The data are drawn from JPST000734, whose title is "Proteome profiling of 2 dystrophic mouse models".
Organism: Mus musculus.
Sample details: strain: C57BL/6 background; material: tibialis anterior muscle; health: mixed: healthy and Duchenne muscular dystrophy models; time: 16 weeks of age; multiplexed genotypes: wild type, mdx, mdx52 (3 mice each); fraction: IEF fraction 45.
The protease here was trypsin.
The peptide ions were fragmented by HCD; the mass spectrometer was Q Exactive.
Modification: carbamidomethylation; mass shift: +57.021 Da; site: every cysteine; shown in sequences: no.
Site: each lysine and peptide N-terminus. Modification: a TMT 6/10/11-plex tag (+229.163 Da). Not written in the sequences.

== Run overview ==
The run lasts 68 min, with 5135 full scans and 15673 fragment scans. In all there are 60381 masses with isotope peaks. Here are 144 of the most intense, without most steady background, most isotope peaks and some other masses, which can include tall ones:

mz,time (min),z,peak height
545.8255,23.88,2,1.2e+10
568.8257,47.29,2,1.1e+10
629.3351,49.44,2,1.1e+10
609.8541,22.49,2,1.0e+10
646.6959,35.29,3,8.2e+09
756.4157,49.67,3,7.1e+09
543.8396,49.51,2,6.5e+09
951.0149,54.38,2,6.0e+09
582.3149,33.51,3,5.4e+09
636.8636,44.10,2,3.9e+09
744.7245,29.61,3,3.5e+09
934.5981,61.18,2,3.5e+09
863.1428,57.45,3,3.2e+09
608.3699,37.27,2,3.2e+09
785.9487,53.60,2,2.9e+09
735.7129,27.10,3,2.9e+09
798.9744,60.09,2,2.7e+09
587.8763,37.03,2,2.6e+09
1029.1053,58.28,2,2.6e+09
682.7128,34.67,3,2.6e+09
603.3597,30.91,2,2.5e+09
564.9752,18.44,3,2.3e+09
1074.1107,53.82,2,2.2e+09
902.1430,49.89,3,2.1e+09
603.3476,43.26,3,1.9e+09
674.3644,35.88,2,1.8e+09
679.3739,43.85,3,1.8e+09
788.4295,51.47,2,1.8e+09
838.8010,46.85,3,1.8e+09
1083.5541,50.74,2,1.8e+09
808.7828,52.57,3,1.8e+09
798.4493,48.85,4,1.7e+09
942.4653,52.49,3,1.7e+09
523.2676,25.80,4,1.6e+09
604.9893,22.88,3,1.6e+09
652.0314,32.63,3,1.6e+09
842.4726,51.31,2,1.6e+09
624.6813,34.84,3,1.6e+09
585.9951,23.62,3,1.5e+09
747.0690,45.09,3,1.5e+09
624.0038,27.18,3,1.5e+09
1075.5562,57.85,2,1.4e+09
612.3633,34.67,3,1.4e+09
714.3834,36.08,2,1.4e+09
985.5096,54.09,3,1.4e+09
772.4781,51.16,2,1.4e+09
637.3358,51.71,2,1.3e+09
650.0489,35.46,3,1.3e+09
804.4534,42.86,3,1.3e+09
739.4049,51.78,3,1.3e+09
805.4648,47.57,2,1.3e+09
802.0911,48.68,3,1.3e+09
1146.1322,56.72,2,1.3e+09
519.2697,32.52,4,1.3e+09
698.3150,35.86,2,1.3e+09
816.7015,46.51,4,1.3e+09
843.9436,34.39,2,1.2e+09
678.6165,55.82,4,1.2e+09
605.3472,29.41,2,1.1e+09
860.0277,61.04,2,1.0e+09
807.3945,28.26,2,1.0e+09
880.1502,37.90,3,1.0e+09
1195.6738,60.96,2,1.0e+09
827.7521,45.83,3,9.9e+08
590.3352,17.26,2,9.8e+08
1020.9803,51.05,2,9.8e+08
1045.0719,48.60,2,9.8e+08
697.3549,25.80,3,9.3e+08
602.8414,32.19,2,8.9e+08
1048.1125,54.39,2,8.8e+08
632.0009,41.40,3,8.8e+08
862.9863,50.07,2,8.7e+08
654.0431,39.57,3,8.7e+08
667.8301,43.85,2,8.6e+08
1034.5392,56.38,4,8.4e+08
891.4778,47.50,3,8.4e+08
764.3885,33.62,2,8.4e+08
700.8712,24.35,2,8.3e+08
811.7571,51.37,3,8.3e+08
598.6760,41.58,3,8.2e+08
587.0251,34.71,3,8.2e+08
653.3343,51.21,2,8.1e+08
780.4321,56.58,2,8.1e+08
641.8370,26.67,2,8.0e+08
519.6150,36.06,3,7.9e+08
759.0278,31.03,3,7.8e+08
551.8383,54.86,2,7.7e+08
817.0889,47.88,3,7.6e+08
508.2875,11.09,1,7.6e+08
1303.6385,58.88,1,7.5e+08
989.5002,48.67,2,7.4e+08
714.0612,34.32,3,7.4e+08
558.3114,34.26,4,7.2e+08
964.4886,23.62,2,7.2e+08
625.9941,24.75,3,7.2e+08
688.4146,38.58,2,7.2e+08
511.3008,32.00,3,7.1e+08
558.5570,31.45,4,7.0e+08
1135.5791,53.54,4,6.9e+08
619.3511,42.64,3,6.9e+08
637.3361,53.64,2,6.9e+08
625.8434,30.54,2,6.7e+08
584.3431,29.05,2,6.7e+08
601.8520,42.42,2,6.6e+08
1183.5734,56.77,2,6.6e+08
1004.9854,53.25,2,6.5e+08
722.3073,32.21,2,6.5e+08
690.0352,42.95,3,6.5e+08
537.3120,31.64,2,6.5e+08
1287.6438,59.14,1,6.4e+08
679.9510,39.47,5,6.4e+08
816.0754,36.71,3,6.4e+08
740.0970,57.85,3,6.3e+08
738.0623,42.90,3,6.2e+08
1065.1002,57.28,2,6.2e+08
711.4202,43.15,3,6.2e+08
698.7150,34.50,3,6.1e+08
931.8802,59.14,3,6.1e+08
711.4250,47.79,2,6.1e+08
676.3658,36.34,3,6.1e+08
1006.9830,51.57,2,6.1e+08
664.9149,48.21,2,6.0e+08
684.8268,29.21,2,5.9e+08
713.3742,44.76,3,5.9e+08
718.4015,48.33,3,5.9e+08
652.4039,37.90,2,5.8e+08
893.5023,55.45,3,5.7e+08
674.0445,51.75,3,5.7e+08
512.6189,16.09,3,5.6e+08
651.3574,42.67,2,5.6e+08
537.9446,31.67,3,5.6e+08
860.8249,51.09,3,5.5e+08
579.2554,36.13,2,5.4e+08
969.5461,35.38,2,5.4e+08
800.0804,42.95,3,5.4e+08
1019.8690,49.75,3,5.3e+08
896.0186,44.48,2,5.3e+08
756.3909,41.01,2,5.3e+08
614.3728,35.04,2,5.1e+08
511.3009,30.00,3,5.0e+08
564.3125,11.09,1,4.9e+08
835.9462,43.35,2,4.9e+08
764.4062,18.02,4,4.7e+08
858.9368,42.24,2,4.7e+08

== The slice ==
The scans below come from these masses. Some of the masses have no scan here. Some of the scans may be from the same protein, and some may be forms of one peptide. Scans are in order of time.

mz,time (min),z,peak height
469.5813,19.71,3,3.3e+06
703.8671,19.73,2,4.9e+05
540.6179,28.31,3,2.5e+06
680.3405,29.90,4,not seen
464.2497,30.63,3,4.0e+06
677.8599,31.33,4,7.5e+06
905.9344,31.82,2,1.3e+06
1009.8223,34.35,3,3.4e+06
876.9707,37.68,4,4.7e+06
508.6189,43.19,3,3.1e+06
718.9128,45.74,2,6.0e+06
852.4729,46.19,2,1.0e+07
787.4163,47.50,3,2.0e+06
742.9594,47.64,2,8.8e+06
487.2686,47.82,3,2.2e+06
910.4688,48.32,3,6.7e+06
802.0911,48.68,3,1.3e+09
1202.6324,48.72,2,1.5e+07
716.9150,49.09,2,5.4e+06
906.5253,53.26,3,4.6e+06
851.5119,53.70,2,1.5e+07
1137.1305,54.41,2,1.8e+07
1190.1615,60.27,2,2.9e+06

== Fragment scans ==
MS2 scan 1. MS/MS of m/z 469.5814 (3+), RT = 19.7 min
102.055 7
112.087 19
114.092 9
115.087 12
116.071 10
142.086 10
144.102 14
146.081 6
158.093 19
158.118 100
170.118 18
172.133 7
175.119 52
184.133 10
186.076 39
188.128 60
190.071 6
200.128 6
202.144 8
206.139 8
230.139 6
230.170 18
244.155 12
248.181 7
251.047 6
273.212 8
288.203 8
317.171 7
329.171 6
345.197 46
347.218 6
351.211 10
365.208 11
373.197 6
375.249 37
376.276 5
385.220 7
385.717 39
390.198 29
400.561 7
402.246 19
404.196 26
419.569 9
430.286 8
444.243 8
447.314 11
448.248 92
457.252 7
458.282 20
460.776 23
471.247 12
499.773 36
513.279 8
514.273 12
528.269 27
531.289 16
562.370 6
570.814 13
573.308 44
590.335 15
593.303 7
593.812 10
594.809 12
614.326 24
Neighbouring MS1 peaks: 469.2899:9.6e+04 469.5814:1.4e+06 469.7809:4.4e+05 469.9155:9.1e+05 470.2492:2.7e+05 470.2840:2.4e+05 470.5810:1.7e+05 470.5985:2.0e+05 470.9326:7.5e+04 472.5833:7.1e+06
Fragment ions: 175.12: y1 +R | 288.20: y2 +I | 402.25: y3 +N | 531.29: y4 +E | 345.20: b1 +D | 458.28: b2 +L | 573.31: b3 +D | 365.21: b4++ +R | 158.09: y1-NH3 | 385.22: y3-NH3 | 513.28: y4-H2O | 614.33: y5-CH4SO | 430.29: a2 | 448.25: parent-CH4SO+++ | 102.06: immonium E | 112.09: immonium R-NH3 | 230.17: intact tag
Peptide candidates:
- DLDRM[+15.9949]ENIR | 99%
From: Acylamino-acid-releasing enzyme (Apeh, Q8R146)

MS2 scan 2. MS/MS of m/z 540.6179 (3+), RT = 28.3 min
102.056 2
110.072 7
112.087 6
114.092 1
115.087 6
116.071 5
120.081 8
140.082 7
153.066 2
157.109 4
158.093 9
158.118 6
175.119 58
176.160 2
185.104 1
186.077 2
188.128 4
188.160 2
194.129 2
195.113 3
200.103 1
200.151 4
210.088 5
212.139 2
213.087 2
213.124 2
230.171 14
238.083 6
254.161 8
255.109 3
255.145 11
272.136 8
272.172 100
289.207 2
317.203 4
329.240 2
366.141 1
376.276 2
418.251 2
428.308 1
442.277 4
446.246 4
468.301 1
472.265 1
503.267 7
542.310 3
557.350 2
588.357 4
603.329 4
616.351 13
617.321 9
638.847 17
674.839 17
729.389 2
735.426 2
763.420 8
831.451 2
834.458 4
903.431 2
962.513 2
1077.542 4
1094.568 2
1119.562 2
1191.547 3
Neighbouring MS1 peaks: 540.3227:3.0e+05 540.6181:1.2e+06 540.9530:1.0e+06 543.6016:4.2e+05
Fragment ions: 175.12: y1 +R | 272.17: y2 +P | 317.20: b1 +S | 446.25: b2 +E | 503.27: b3 +G | 616.35: b4 +L | 763.42: b5 +F | 834.46: b6 +A | 962.51: b7 +Q | 1077.54: b8 +D | 617.32: b9++ +R | 674.84: b10++ +D | 157.11: y1-H2O | 158.09: y1-NH3 | 254.16: y2-H2O | 255.15: y2-NH3 | 289.21: a1 | 418.25: a2 | 588.36: a4 | 735.43: a5 | 200.10: int(AQ) | 213.09: int(DP) | 272.14: int(DR) | 102.06: immonium E | 112.09: immonium R-NH3 | 120.08: immonium F | 230.17: intact tag
Peptide candidates:
- SEGLFAQDRDPR | 99%
From: Aryl hydrocarbon receptor nuclear translocator (Arnt, P53762)

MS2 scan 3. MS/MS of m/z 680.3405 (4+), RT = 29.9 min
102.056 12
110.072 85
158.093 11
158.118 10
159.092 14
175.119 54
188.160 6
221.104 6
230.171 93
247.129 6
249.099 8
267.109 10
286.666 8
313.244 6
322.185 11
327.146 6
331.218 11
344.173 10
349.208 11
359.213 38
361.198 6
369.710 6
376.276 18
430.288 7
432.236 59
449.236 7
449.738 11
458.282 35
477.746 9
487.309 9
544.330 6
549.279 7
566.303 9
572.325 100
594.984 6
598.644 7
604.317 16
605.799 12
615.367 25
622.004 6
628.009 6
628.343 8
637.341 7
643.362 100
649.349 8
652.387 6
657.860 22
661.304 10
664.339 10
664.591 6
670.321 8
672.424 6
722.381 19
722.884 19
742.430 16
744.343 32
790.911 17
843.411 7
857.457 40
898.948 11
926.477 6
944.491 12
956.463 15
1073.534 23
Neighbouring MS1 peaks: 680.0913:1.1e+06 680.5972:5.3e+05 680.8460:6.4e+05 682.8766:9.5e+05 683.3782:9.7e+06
Fragment ions: 175.12: y1 +R | 361.20: y2 +W | 432.24: y3 +A | 661.30: y5 +ND | 359.21: b1 +E | 458.28: b2 +V | 572.33: b3 +N | 643.36: b4 +A | 742.43: b5 +V | 857.46: b6 +D | 944.49: b7 +S | 1073.53: b8 +E | 605.80: b9++ +H | 670.32: b10++ +E | 566.30: b11+++ +K | 604.32: b12+++ +N | 637.34: b13+++ +V | 158.09: y1-NH3 | 344.17: y2-NH3 | 744.34: y6-CH4SO | 843.41: y7-CH4SO | 926.48: b7-H2O | 331.22: a1 | 430.29: a2 | 544.33: a3 | 615.37: a4 | 249.10: int(EH-H2O) | 267.11: int(EH) | 487.31: int(EK) | 102.06: immonium E | 110.07: immonium H | 159.09: immonium W | 230.17: intact tag
Peptide candidates:
- EVNAVDSEHEKNVM[+15.9949]NDAWR isolated at M+1 | 98%
From: Insulin-degrading enzyme (Ide, Q9JHR7)

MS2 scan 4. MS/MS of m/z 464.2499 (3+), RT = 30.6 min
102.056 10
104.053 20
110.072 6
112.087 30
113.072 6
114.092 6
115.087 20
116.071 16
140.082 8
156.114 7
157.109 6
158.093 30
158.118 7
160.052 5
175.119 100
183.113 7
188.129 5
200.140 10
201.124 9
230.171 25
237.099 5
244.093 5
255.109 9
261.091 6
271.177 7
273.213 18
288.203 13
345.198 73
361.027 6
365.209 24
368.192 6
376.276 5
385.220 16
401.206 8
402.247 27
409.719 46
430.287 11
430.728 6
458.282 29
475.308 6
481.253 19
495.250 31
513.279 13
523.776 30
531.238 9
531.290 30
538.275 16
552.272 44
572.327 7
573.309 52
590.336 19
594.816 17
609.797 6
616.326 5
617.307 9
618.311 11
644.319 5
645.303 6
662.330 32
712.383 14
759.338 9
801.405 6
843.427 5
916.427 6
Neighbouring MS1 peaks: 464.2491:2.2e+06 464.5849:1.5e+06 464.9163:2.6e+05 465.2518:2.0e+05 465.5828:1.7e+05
Relative to scan 1, the neutral mass is about 15.99 Da lighter. Recurring here: scan 1's b1, b2, b3, b4++, y1, y2, y3 and y4.
Fragment ions: 175.12: y1 +R | 288.20: y2 +I | 402.25: y3 +N | 531.29: y4 +E | 662.33: y5 +M | 409.72: y6++ +R | 523.78: y8++ +LD | 345.20: b1 +D | 458.28: b2 +L | 573.31: b3 +D | 365.21: b4++ +R | 430.73: b5++ +M | 495.25: b6++ +E | 552.27: b7++ +N | 157.11: y1-H2O | 158.09: y1-NH3 | 271.18: y2-NH3 | 385.22: y3-NH3 | 513.28: y4-H2O | 644.32: y5-H2O | 645.30: y5-NH3 | 801.41: y6-NH3 | 401.21: y6-NH3++ | 916.43: y7-NH3 | 712.38: b4-NH3 | 843.43: b5-NH3 | 430.29: a2 | 244.09: int(EN) | 261.09: int(ME) | 531.24: int(RMEN) | 102.06: immonium E | 104.05: immonium M | 112.09: immonium R-NH3 | 230.17: intact tag
Peptide candidates:
- DLDRMENIR | 99%
From: Acylamino-acid-releasing enzyme (Apeh, Q8R146)

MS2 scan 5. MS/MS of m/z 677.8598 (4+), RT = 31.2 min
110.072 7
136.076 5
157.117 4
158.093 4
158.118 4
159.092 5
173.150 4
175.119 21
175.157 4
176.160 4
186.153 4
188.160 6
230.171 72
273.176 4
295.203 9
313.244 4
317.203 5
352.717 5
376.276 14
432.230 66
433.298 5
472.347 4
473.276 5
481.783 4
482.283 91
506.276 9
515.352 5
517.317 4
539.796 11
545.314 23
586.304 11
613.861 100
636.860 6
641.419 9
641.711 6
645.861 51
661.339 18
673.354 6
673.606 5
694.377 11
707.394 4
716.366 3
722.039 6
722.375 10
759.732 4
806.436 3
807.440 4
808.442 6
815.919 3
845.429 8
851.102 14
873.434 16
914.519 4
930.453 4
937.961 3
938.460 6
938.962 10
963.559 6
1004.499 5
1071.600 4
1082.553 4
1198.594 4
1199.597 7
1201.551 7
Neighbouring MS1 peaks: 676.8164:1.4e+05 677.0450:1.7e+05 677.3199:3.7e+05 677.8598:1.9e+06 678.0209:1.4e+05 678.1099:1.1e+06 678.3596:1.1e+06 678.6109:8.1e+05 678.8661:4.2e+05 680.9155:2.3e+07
Fragment ions: 175.12: y1 +R | 963.56: y6 | 482.28: y6++ | 539.80: y7++ +D | 661.34: y9++ +NE | 1082.55: y15++ | 722.04: y15+++ | 759.73: y16+++ +L | 317.20: b1 +S | 432.23: b2 +D | 545.31: b3 +L | 636.86: b8++ | 694.38: b9++ +D | 815.92: b11++ +NE | 873.43: b12++ +D | 158.09: y1-NH3 | 515.35: y2-NH3 | 473.28: y6-H2O++ | 517.32: a3 | 673.35: parent-H2O++++ | 673.61: parent-NH3++++ | 159.09: immonium W | 230.17: intact tag | 722.38: y15+++ iso1
Peptide candidates:
- SDLPGSEKDNEDGSTWKR | 90%
From: Na(+)/H(+) exchange regulatory cofactor NHE-RF2 (Nherf2, Q9JHL1)

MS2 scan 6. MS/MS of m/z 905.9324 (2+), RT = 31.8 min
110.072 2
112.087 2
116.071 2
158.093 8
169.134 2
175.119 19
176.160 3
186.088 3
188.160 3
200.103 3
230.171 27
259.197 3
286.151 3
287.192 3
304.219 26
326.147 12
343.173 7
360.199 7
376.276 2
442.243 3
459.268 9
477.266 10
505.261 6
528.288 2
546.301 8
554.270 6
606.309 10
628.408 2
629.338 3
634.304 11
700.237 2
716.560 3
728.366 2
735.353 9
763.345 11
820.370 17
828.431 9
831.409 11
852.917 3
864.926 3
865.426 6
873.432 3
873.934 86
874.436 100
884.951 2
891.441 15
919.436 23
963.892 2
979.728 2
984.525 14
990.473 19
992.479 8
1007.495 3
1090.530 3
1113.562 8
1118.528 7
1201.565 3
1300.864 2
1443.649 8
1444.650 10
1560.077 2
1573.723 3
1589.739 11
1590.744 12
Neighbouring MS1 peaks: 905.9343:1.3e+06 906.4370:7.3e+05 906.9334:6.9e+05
Fragment ions: 175.12: y1 +R | 360.20: y3 +GQ | 459.27: y4 +V | 546.30: y5 +S | 287.19: b1 +G | 505.26: b2 +W[+31.9898] | 634.30: b3 +E | 763.35: b4 +E | 820.37: b5 +G | 919.44: b6 +V | 990.47: b7 +A | 1118.53: b8 +Q | 158.09: y1-NH3 | 286.15: y2-NH3 | 343.17: y3-NH3 | 442.24: y4-NH3 | 528.29: y5-H2O | 629.34: y6-CH4SO | 828.43: y8-CH4SO | 984.53: y10-CH4SO | 1113.56: y11-CH4SO | 1201.57: b9-CH4SO | 259.20: a1 | 477.27: a2 | 606.31: a3 | 735.35: a4 | 891.44: a6 | 873.93: parent-CH4SO++ | 186.09: int(GQ) | 200.10: int(AQ) | 112.09: immonium R-NH3 | 230.17: intact tag | 874.44: parent-CH4SO++ iso1
Peptide candidates:
- GW[+31.9898]EEGVAQM[+15.9949]SVGQR | 90%
From: Peptidyl-prolyl cis-trans isomerase FKBP1A (Fkbp1a, P26883)

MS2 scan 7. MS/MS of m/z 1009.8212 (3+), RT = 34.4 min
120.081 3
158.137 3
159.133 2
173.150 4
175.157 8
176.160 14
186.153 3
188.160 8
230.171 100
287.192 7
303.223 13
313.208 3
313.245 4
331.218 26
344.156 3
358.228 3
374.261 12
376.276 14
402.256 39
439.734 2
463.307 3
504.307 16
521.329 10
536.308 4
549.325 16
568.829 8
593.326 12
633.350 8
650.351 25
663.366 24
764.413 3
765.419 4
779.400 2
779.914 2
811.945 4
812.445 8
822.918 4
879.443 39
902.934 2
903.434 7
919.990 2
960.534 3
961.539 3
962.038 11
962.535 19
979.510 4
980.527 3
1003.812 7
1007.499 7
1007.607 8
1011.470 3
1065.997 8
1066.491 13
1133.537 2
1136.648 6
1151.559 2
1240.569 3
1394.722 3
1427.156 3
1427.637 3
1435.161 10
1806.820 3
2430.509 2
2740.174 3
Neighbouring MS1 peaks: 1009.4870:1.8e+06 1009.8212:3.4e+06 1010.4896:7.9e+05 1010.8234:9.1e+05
Fragment ions: 376.28: y1 +K | 536.31: y2 +C | 593.33: y3 +G | 650.35: y4 +G | 1007.61: y5 +K | 504.31: y5++ | 1136.65: y6 +E | 568.83: y6++ | 633.35: y7++ +E | 1394.72: y8 +E | 779.40: y9++ +Y | 822.92: y10++ +S | 902.93: y11++ +C | 331.22: b1 +T | 402.26: b2 +A | 549.33: b3 +F | 663.37: b4 +N | 764.41: b5 +T | 879.44: b6 +D | 1007.50: b7 +Q | 1151.56: b9 +GS | 1066.00: y15-NH3++ | 1133.54: b9-H2O | 303.22: a1 | 374.26: a2 | 521.33: a3 | 979.51: a7 | 1003.81: parent-NH3+++ | 344.16: int(QGSA) | 120.08: immonium F | 230.17: intact tag | 765.42: b5 iso1 | 903.43: y11++ iso1 | 1066.49: y15-NH3++ iso1
Peptide candidates:
- TAFNTDQGSACSYEEEKGGCK isolated at M+1 | 99%
From: CD47 antigen (Rh-related antigen, integrin-associated signal transducer) (Cd47, A0A2R8VI94)

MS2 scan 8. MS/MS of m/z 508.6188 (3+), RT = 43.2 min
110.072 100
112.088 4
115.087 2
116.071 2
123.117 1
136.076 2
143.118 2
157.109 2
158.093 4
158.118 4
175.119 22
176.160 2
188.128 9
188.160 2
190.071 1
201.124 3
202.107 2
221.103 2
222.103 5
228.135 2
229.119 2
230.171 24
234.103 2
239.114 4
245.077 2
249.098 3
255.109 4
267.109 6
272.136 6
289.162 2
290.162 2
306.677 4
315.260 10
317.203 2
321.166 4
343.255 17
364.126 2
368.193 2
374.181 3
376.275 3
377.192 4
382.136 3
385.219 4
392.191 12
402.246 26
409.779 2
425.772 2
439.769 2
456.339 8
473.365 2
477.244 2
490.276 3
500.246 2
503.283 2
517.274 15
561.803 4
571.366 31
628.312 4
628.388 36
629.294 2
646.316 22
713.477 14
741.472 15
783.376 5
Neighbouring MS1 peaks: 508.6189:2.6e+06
Fragment ions: 175.12: y1 +R | 289.16: y2 +N | 402.25: y3 +L | 517.27: y4 +D | 646.32: y5 +E | 783.38: y6 +H | 392.19: y6++ | 477.24: y8++ +GL | 343.26: b1 +L | 456.34: b2 +L | 571.37: b3 +D | 628.39: b4 +G | 741.47: b5 +L | 439.77: b6++ +H | 561.80: b8++ +ED | 157.11: y1-H2O | 158.09: y1-NH3 | 272.14: y2-NH3 | 385.22: y3-NH3 | 500.25: y4-NH3 | 629.29: y5-NH3 | 315.26: a1 | 713.48: a5 | 201.12: int(LD-CO) | 228.14: int(LN) | 229.12: int(LD) | 239.11: int(HE-CO) | 245.08: int(ED) | 249.10: int(HE-H2O) | 267.11: int(HE) | 364.13: int(HED-H2O) | 382.14: int(HED) | 110.07: immonium H | 112.09: immonium R-NH3 | 230.17: intact tag
Peptide candidates:
- LLDGLHEDLNR | 70%
- ILDGLHEDLNR | 25%
I/L variants: identical fragment masses.
From: Ubiquitin carboxyl-terminal hydrolase 4 (Usp4, P35123) (or a close relative)

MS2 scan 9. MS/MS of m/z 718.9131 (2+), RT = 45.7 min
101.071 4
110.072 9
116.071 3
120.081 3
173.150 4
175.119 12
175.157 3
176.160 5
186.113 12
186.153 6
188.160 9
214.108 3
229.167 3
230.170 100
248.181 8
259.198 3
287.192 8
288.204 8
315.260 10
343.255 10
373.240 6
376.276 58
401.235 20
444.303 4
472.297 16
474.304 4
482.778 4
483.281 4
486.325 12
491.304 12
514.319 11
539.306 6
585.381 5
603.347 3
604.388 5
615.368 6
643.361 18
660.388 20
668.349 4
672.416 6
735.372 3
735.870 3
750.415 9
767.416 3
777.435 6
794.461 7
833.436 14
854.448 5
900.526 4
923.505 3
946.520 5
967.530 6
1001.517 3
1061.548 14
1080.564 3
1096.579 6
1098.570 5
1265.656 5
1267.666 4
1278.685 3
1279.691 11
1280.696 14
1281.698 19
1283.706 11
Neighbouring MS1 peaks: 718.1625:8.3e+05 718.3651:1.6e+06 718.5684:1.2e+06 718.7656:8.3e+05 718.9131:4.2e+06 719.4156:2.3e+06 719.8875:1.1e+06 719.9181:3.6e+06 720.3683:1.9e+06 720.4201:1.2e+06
Fragment ions: 376.28: y1 +K | 491.30: y2 +D | 604.39: y3 +L | 794.46: y4 +W[+3.9949] | 923.51: y5 +E | 287.19: b1 +G | 401.24: b2 +N | 514.32: b3 +L | 643.36: b4 +E | 833.44: b5 +W[+3.9949] | 946.52: b6 +L | 1061.55: b7 +D | 777.44: y4-NH3 | 259.20: a1 | 373.24: a2 | 486.33: a3 | 615.37: a4 | 230.17: intact tag
Peptide candidates:
- GNLEW[+3.9949]LDK | 90%
From: Vacuolar protein-sorting-associated protein 25 (Vps25, Q9CQ80)

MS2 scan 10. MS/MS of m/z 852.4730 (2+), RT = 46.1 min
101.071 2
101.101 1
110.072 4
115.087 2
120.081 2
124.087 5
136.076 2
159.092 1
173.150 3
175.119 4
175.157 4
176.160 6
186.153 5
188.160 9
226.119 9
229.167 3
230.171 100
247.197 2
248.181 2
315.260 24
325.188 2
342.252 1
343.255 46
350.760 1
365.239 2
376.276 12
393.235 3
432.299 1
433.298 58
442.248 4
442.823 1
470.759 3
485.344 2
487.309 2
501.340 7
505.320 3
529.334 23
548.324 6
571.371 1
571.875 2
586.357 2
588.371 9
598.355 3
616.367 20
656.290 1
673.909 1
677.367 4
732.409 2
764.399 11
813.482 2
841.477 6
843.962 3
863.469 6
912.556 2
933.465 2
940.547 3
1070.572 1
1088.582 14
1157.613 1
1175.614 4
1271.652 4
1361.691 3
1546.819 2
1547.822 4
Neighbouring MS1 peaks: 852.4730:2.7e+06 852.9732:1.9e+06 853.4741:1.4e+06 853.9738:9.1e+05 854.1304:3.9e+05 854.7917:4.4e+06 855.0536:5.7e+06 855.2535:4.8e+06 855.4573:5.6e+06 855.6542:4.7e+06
Fragment ions: 376.28: y1 +K | 433.30: y2 +G | 548.32: y3 +D | 677.37: y4 +E | 764.40: y5 +S | 863.47: y6 +V | 1088.58: y8 +PQ | 1175.61: y9 +S | 1361.69: y10 +W | 343.26: b1 +L | 529.33: b2 +W | 616.37: b3 +S | 841.48: b5 +PQ | 940.55: b6 +V | 1271.65: b9 +SED | 1070.57: y8-H2O | 598.36: b3-H2O | 315.26: a1 | 501.34: a2 | 588.37: a3 | 813.48: a5 | 912.56: a6 | 843.96: parent-NH3++ | 226.12: int(PQ) | 325.19: int(PQV) | 656.29: int(PQVSED) | 101.07: immonium Q | 159.09: immonium W | 230.17: intact tag
Peptide candidates:
- LWSPQVSEDGK | 99%
From: PDZ and LIM domain protein 3 (Pdlim3, A0A1B0GSX6)

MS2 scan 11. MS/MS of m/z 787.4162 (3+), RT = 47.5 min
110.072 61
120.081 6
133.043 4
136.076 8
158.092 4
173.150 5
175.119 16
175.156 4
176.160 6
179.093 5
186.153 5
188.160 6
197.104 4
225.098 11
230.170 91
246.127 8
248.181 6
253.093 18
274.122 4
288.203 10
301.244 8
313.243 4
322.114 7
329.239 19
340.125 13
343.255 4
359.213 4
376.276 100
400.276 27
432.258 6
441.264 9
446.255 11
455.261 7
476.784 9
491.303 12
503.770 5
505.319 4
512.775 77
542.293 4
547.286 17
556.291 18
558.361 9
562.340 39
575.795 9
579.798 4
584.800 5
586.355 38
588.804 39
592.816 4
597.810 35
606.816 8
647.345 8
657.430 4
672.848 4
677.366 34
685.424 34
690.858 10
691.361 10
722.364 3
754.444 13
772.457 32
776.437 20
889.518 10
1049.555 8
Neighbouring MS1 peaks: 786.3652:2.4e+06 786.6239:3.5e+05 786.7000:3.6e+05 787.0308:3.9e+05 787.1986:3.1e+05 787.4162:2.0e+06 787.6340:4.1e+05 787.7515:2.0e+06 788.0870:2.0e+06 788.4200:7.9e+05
Fragment ions: 376.28: y1 +K | 491.30: y2 +D | 562.34: y3 +A | 677.37: y4 +D | 776.44: y5 +V | 889.52: y6 +L | 1049.56: y7 +C | 329.24: b1 +V | 400.28: b2 +A | 586.36: b3 +W | 685.42: b4 +V | 772.46: b5 +S | 455.26: b6++ +H | 512.78: b7++ +D | 556.29: b8++ +S | 606.82: b9++ +T | 754.44: b5-H2O | 446.26: b6-H2O++ | 503.77: b7-H2O++ | 547.29: b8-H2O++ | 597.81: b9-H2O++ | 647.35: b10-H2O++ | 301.24: a1 | 558.36: a3 | 657.43: a4 | 197.10: int(SH-CO) | 225.10: int(SH) | 246.13: int(CL-CO) | 253.09: int(HD) | 274.12: int(CL) | 322.11: int(SHD-H2O) | 340.13: int(SHD) | 110.07: immonium H | 133.04: immonium C(cam) | 230.17: intact tag
Peptide candidates:
- VAWVSHDSTVCLVDADK | 99%
From: Actin-related protein 2/3 complex subunit 1B (Arpc1b, Q9WV32)

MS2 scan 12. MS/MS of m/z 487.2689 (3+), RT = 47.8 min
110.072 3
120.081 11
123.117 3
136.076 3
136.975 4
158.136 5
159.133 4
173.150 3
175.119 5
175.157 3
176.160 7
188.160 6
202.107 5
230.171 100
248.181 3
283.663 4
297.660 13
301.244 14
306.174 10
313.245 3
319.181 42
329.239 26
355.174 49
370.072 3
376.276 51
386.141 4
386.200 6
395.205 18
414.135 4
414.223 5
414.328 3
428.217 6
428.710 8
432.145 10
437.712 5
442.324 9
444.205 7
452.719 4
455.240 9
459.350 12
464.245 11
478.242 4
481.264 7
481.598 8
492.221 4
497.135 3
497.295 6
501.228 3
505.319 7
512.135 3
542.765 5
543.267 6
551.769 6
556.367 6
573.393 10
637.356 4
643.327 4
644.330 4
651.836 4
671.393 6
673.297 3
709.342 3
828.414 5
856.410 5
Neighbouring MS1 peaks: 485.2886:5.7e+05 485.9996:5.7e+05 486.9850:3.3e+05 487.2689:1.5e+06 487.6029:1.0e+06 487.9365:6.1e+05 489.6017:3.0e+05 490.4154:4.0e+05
Fragment ions: 376.28: y1 +K | 505.32: y2 +E | 452.72: y5++ +D[+37.9469]FV | 329.24: b1 +V | 442.32: b2 +I | 556.37: b3 +N | 709.34: b4 +D[+37.9469] | 856.41: b5 +F | 444.21: y5-NH3++ | 501.23: y6-NH3++ | 301.24: a1 | 414.33: a2 | 828.41: a5 | 481.26: parent-H2O+++ | 481.60: parent-NH3+++ | 120.08: immonium F | 230.17: intact tag
Peptide candidates:
- VINDFVEK and a calcium ion in place of two protons (+37.947 Da), position not fixed by the fragments | 90%
From: Alpha-1-antitrypsin 1-2 (Serpina1b, P22599) (or a close relative)

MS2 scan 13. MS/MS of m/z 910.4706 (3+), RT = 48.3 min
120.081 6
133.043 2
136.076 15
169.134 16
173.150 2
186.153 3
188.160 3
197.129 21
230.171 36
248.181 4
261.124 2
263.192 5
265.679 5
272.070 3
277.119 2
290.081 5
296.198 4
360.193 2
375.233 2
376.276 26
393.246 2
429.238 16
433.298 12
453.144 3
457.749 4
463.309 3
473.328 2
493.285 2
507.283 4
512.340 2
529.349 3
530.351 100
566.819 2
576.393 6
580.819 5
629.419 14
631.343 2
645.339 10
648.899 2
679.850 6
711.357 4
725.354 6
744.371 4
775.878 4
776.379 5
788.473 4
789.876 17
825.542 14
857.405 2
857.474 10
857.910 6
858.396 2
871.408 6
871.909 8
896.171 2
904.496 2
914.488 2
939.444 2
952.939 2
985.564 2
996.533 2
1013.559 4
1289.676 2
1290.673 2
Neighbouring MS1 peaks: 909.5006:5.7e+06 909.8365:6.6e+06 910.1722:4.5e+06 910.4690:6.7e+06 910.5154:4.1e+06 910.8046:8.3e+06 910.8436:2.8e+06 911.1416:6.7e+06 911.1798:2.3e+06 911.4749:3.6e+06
Fragment ions: 376.28: y1 +K | 433.30: y2 +G | 530.35: y3 +P | 265.68: y3++ | 629.42: y4 +V | 825.54: y6 +PV | 857.47: b6 | 429.24: b6++ | 914.49: b7 +G | 457.75: b7++ | 1013.56: b8 +V | 507.28: b8++ | 580.82: b9++ +F | 1289.68: b10 +E | 645.34: b10++ | 725.35: b11++ +C | 789.88: b12++ +E | 871.41: b13++ +Y | 952.94: b14++ +Y | 512.34: y3-H2O | 996.53: b8-NH3 | 985.56: a8 | 169.13: int(PV-CO) | 197.13: int(PV) | 261.12: int(YP) | 272.07: int(EC-H2O) | 277.12: int(FE) | 290.08: int(EC) | 296.20: int(PVV) | 360.19: int(YPV) | 453.14: int(CEY) | 120.08: immonium F | 133.04: immonium C(cam) | 136.08: immonium Y | 230.17: intact tag | 871.91: b13++ iso1 | 1290.67: b10 iso1
Peptide candidates:
- VREAGDGVFECEYYPVVPGK | 99%
From: Filamin-C (Flnc, Q8VHX6)

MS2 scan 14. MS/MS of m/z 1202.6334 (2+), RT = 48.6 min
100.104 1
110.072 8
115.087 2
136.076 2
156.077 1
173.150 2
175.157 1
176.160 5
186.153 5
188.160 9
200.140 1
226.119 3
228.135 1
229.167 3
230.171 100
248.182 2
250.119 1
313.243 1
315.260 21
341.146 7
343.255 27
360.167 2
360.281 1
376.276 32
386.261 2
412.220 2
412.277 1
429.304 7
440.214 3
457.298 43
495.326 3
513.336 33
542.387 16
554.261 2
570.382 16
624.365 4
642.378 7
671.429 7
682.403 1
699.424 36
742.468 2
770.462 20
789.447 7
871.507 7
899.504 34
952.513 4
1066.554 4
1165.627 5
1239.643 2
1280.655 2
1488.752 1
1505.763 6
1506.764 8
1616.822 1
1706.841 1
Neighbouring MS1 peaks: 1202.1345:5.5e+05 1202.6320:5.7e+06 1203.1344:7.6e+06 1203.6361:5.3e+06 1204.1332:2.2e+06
Fragment ions: 376.28: y1 +K | 513.34: y2 +H | 642.38: y3 +E | 789.45: y4 +F | 952.51: y5 +Y | 1066.55: y6 +N | 1165.63: y7 +V | 1280.66: y8 +D | 1505.76: y10 +PQ | 343.26: b1 +I | 457.30: b2 +N | 570.38: b3 +L | 699.42: b4 +E | 770.46: b5 +A | 899.50: b6 +E | 1239.64: b9 +PQD | 495.33: y2-H2O | 624.37: y3-H2O | 682.40: b4-NH3 | 315.26: a1 | 429.30: a2 | 542.39: a3 | 671.43: a4 | 742.47: a5 | 871.51: a6 | 200.14: int(NL-CO) | 226.12: int(PQ) | 228.14: int(NL) | 341.15: int(PQD) | 440.21: int(PQDV) | 554.26: int(PQDVN) | 110.07: immonium H | 136.08: immonium Y | 230.17: intact tag | 1506.76: y10 iso1
Peptide candidates:
- INLEAEPQDVNYFEHK | 99%
From: PDZ and LIM domain protein 3 (Pdlim3, A0A1B0GSX6)

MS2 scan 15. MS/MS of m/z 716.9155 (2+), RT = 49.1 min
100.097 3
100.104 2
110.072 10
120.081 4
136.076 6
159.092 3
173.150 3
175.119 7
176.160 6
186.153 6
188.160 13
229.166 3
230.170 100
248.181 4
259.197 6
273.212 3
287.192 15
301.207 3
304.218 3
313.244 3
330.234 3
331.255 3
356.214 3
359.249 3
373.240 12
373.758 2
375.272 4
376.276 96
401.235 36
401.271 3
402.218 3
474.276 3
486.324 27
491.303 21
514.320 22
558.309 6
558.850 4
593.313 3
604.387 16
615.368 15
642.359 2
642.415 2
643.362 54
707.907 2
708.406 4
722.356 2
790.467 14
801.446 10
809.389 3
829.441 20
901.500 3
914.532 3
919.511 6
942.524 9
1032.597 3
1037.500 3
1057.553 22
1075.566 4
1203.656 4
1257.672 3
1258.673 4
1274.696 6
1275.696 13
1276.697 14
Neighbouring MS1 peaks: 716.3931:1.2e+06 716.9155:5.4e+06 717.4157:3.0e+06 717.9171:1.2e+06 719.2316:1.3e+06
Against scan 9, the neutral mass is about 4.00 Da lighter. The peaks in common include scan 9's b1, b2, b3, b4, y1, y2 and y3. Moved by the same mass: that scan's b5 to 829.44, b6 to 942.52, b7 to 1057.55, y4 to 790.47, y5 to 919.51.
Fragment ions: 376.28: y1 +K | 491.30: y2 +D | 604.39: y3 +L | 790.47: y4 +W | 919.51: y5 +E | 1032.60: y6 +L | 287.19: b1 +G | 401.24: b2 +N | 514.32: b3 +L | 643.36: b4 +E | 829.44: b5 +W | 942.52: b6 +L | 1057.55: b7 +D | 359.25: y1-NH3 | 474.28: y2-NH3 | 901.50: y5-H2O | 259.20: a1 | 373.24: a2 | 486.32: a3 | 615.37: a4 | 801.45: a5 | 914.53: a6 | 707.91: parent-H2O++ | 708.41: parent-NH3++ | 159.09: immonium W | 230.17: intact tag
Peptide candidates:
- GNLEWLDK | 99%
From: Vacuolar protein-sorting-associated protein 25 (Vps25, Q9CQ80)

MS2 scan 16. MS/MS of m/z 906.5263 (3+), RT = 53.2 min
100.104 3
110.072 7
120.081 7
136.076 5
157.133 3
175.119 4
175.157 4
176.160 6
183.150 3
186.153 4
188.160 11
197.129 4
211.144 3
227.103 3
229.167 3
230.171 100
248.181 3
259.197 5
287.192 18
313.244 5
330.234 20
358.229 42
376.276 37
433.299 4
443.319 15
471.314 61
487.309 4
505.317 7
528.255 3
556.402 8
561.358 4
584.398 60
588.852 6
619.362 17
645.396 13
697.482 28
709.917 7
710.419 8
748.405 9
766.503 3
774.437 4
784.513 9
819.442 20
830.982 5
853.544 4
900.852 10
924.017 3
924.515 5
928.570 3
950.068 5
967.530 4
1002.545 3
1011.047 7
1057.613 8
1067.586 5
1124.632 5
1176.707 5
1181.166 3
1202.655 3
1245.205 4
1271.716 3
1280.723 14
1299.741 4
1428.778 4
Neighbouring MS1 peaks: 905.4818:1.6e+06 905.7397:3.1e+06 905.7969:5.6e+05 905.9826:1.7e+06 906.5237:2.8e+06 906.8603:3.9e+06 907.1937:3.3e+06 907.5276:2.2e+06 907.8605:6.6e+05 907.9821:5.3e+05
Fragment ions: 376.28: y1 +K | 505.32: y2 +E | 619.36: y3 +N | 748.41: y4 +E | 819.44: y5 +A | 1176.71: y6 +K | 588.85: y6++ | 645.40: y7++ +L | 709.92: y8++ +E | 774.44: y9++ +E | 830.98: y10++ +L | 924.02: y12++ +GE | 967.53: y13++ +S | 1011.05: y14++ +S | 1067.59: y15++ +L | 287.19: b1 +G | 358.23: b2 +A | 471.31: b3 +L | 584.40: b4 +L | 697.48: b5 +L | 784.51: b6 +S | 928.57: b8 +SG | 1057.61: b9 +E | 1299.74: b11 +LE | 1428.78: b12 +E | 950.07: b14++ +LK | 487.31: y2-H2O | 766.50: b6-H2O | 853.54: b7-H2O | 259.20: a1 | 330.23: a2 | 443.32: a3 | 556.40: a4 | 900.85: parent-NH3+++ | 230.17: intact tag | 710.42: y8++ iso1 | 924.52: y12++ iso1
Peptide candidates:
- GALLLSSGELEELKAENEK | 99%
From: Golgb1 protein (Golgb1, B2RWW2)

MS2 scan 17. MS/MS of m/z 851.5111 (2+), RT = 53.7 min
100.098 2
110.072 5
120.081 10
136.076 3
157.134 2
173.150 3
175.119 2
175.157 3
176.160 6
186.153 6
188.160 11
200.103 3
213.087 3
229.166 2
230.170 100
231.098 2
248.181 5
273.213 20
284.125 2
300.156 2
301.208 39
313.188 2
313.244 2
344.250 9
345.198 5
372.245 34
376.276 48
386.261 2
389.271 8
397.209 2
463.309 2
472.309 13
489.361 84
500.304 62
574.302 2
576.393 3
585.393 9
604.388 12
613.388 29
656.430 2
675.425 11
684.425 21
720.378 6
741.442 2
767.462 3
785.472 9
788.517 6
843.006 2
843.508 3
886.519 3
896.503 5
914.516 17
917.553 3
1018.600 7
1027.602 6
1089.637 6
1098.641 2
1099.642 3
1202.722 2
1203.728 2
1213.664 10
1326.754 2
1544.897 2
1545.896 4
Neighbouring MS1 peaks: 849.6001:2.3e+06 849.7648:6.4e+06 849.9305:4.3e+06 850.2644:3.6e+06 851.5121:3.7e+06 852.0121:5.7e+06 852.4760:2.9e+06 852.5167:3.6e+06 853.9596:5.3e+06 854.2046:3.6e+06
Fragment ions: 376.28: y1 +K | 489.36: y2 +I | 604.39: y3 +D | 675.43: y4 +A | 788.52: y5 +I | 917.55: y6 +E | 1018.60: y7 +T | 1089.64: y8 +A | 1202.72: y9 +L | 301.21: b1 +A | 372.25: b2 +A | 500.30: b3 +Q | 613.39: b4 +L | 684.43: b5 +A | 785.47: b6 +T | 914.52: b7 +E | 1027.60: b8 +I | 1098.64: b9 +A | 1213.66: b10 +D | 1326.75: b11 +I | 767.46: b6-H2O | 896.50: b7-H2O | 273.21: a1 | 344.25: a2 | 472.31: a3 | 585.39: a4 | 656.43: a5 | 886.52: a7 | 843.01: parent-NH3++ | 200.10: int(AQ) | 213.09: int(TE-H2O) | 231.10: int(TE) | 300.16: int(IAD) | 313.19: int(AQL) | 230.17: intact tag | 843.51: parent-NH3++ iso1 | 1099.64: b9 iso1 | 1203.73: y9 iso1
Peptide candidates:
- AAQLATEIADIK | 99%
From: Early endosome antigen 1 (Eea1, Q8BL66)

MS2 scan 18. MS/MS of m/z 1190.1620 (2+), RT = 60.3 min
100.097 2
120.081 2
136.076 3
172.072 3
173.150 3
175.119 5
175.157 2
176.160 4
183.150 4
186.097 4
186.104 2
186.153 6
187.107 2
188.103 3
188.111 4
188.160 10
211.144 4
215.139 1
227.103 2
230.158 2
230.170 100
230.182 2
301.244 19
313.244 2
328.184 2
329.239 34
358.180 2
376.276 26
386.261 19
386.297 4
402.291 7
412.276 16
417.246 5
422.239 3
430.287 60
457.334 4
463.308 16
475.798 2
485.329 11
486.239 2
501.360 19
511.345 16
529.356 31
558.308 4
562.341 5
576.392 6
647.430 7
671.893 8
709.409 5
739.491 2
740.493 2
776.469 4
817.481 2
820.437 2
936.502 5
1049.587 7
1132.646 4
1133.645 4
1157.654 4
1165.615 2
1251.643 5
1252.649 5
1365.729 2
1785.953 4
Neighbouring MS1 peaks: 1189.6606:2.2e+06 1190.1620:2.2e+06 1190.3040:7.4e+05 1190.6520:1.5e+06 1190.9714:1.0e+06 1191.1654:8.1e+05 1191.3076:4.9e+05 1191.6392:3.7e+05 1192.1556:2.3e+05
Fragment ions: 376.28: y1 +K | 463.31: y2 +S | 576.39: y3 +L | 647.43: y4 +A | 776.47: y5 +E | 936.50: y6 +C | 1049.59: y7 +L | 1251.64: y9 +SD | 329.24: b1 +V | 430.29: b2 +T | 529.36: b3 +V | 739.49: b5 +PL | 1785.95: y15-CH4SO | 412.28: b2-H2O | 511.35: b3-H2O | 301.24: a1 | 402.29: a2 | 501.36: a3 | 1157.65: parent-CH4SO++ | 183.15: int(PL-CO) | 211.14: int(PL) | 358.18: int(PLM[+15.9949]) | 486.24: int(PLM[+15.9949]GA) | 230.17: intact tag | 740.49: b5 iso1 | 1252.65: y9 iso1
Peptide candidates:
- VTVPLM[+15.9949]GAISDLCEALSK isolated at M+1 | 99%
From: Ubiquitin carboxyl-terminal hydrolase 4 (Usp4, P35123)

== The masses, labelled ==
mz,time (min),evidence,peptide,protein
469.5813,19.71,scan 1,DLDRM[+15.9949]ENIR,Apeh
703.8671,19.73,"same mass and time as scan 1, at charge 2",DLDRM[+15.9949]ENIR,Apeh
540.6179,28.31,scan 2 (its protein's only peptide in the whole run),SEGLFAQDRDPR,Arnt (rests on one peptide)
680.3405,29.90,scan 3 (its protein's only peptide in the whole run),EVNAVDSEHEKNVM[+15.9949]NDAWR isolated at M+1,Ide (rests on one peptide)
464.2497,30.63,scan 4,DLDRMENIR,Apeh
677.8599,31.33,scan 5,SDLPGSEKDNEDGSTWKR,Nherf2
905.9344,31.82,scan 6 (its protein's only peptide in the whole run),GW[+31.9898]EEGVAQM[+15.9949]SVGQR,Fkbp1a (rests on one peptide)
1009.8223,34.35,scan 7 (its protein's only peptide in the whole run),TAFNTDQGSACSYEEEKGGCK isolated at M+1,Cd47 (rests on one peptide)
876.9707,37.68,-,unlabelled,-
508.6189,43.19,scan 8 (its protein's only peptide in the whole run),LLDGLHEDLNR (I or L uncertain),Usp4 (or a close relative) (rests on one peptide)
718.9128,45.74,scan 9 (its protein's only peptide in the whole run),GNLEW[+3.9949]LDK,Vps25 (rests on one peptide)
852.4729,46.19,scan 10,LWSPQVSEDGK,Pdlim3
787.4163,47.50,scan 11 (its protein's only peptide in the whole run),VAWVSHDSTVCLVDADK,Arpc1b (rests on one peptide)
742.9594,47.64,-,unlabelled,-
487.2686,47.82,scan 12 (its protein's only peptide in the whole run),"VINDFVEK, carrying a calcium ion in place of two protons (+37.947 Da) at an undetermined site",Serpina1b (or a close relative) (rests on one peptide)
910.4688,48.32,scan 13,VREAGDGVFECEYYPVVPGK,Flnc
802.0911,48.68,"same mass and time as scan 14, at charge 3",INLEAEPQDVNYFEHK,Pdlim3
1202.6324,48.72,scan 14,INLEAEPQDVNYFEHK,Pdlim3
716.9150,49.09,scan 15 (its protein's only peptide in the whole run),GNLEWLDK,Vps25 (rests on one peptide)
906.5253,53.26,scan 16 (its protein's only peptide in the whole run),GALLLSSGELEELKAENEK,Golgb1 (rests on one peptide)
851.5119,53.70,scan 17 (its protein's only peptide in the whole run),AAQLATEIADIK,Eea1 (rests on one peptide)
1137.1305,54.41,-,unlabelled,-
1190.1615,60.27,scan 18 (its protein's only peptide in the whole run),VTVPLM[+15.9949]GAISDLCEALSK isolated at M+1,Usp4 (rests on one peptide)

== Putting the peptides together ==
- Scans 8 and 18: 2 peptides of Ubiquitin carboxyl-terminal hydrolase 4 (Usp4, P35123). These scans cover residues 401-411 and 507-524 of its 962 residues. 1 of the peptides could also come from a close relative.
- Scans 10 and 14: 2 peptides of PDZ and LIM domain protein 3 (Pdlim3, A0A1B0GSX6). These scans cover residues 87-97 and 103-118 of its 364 residues.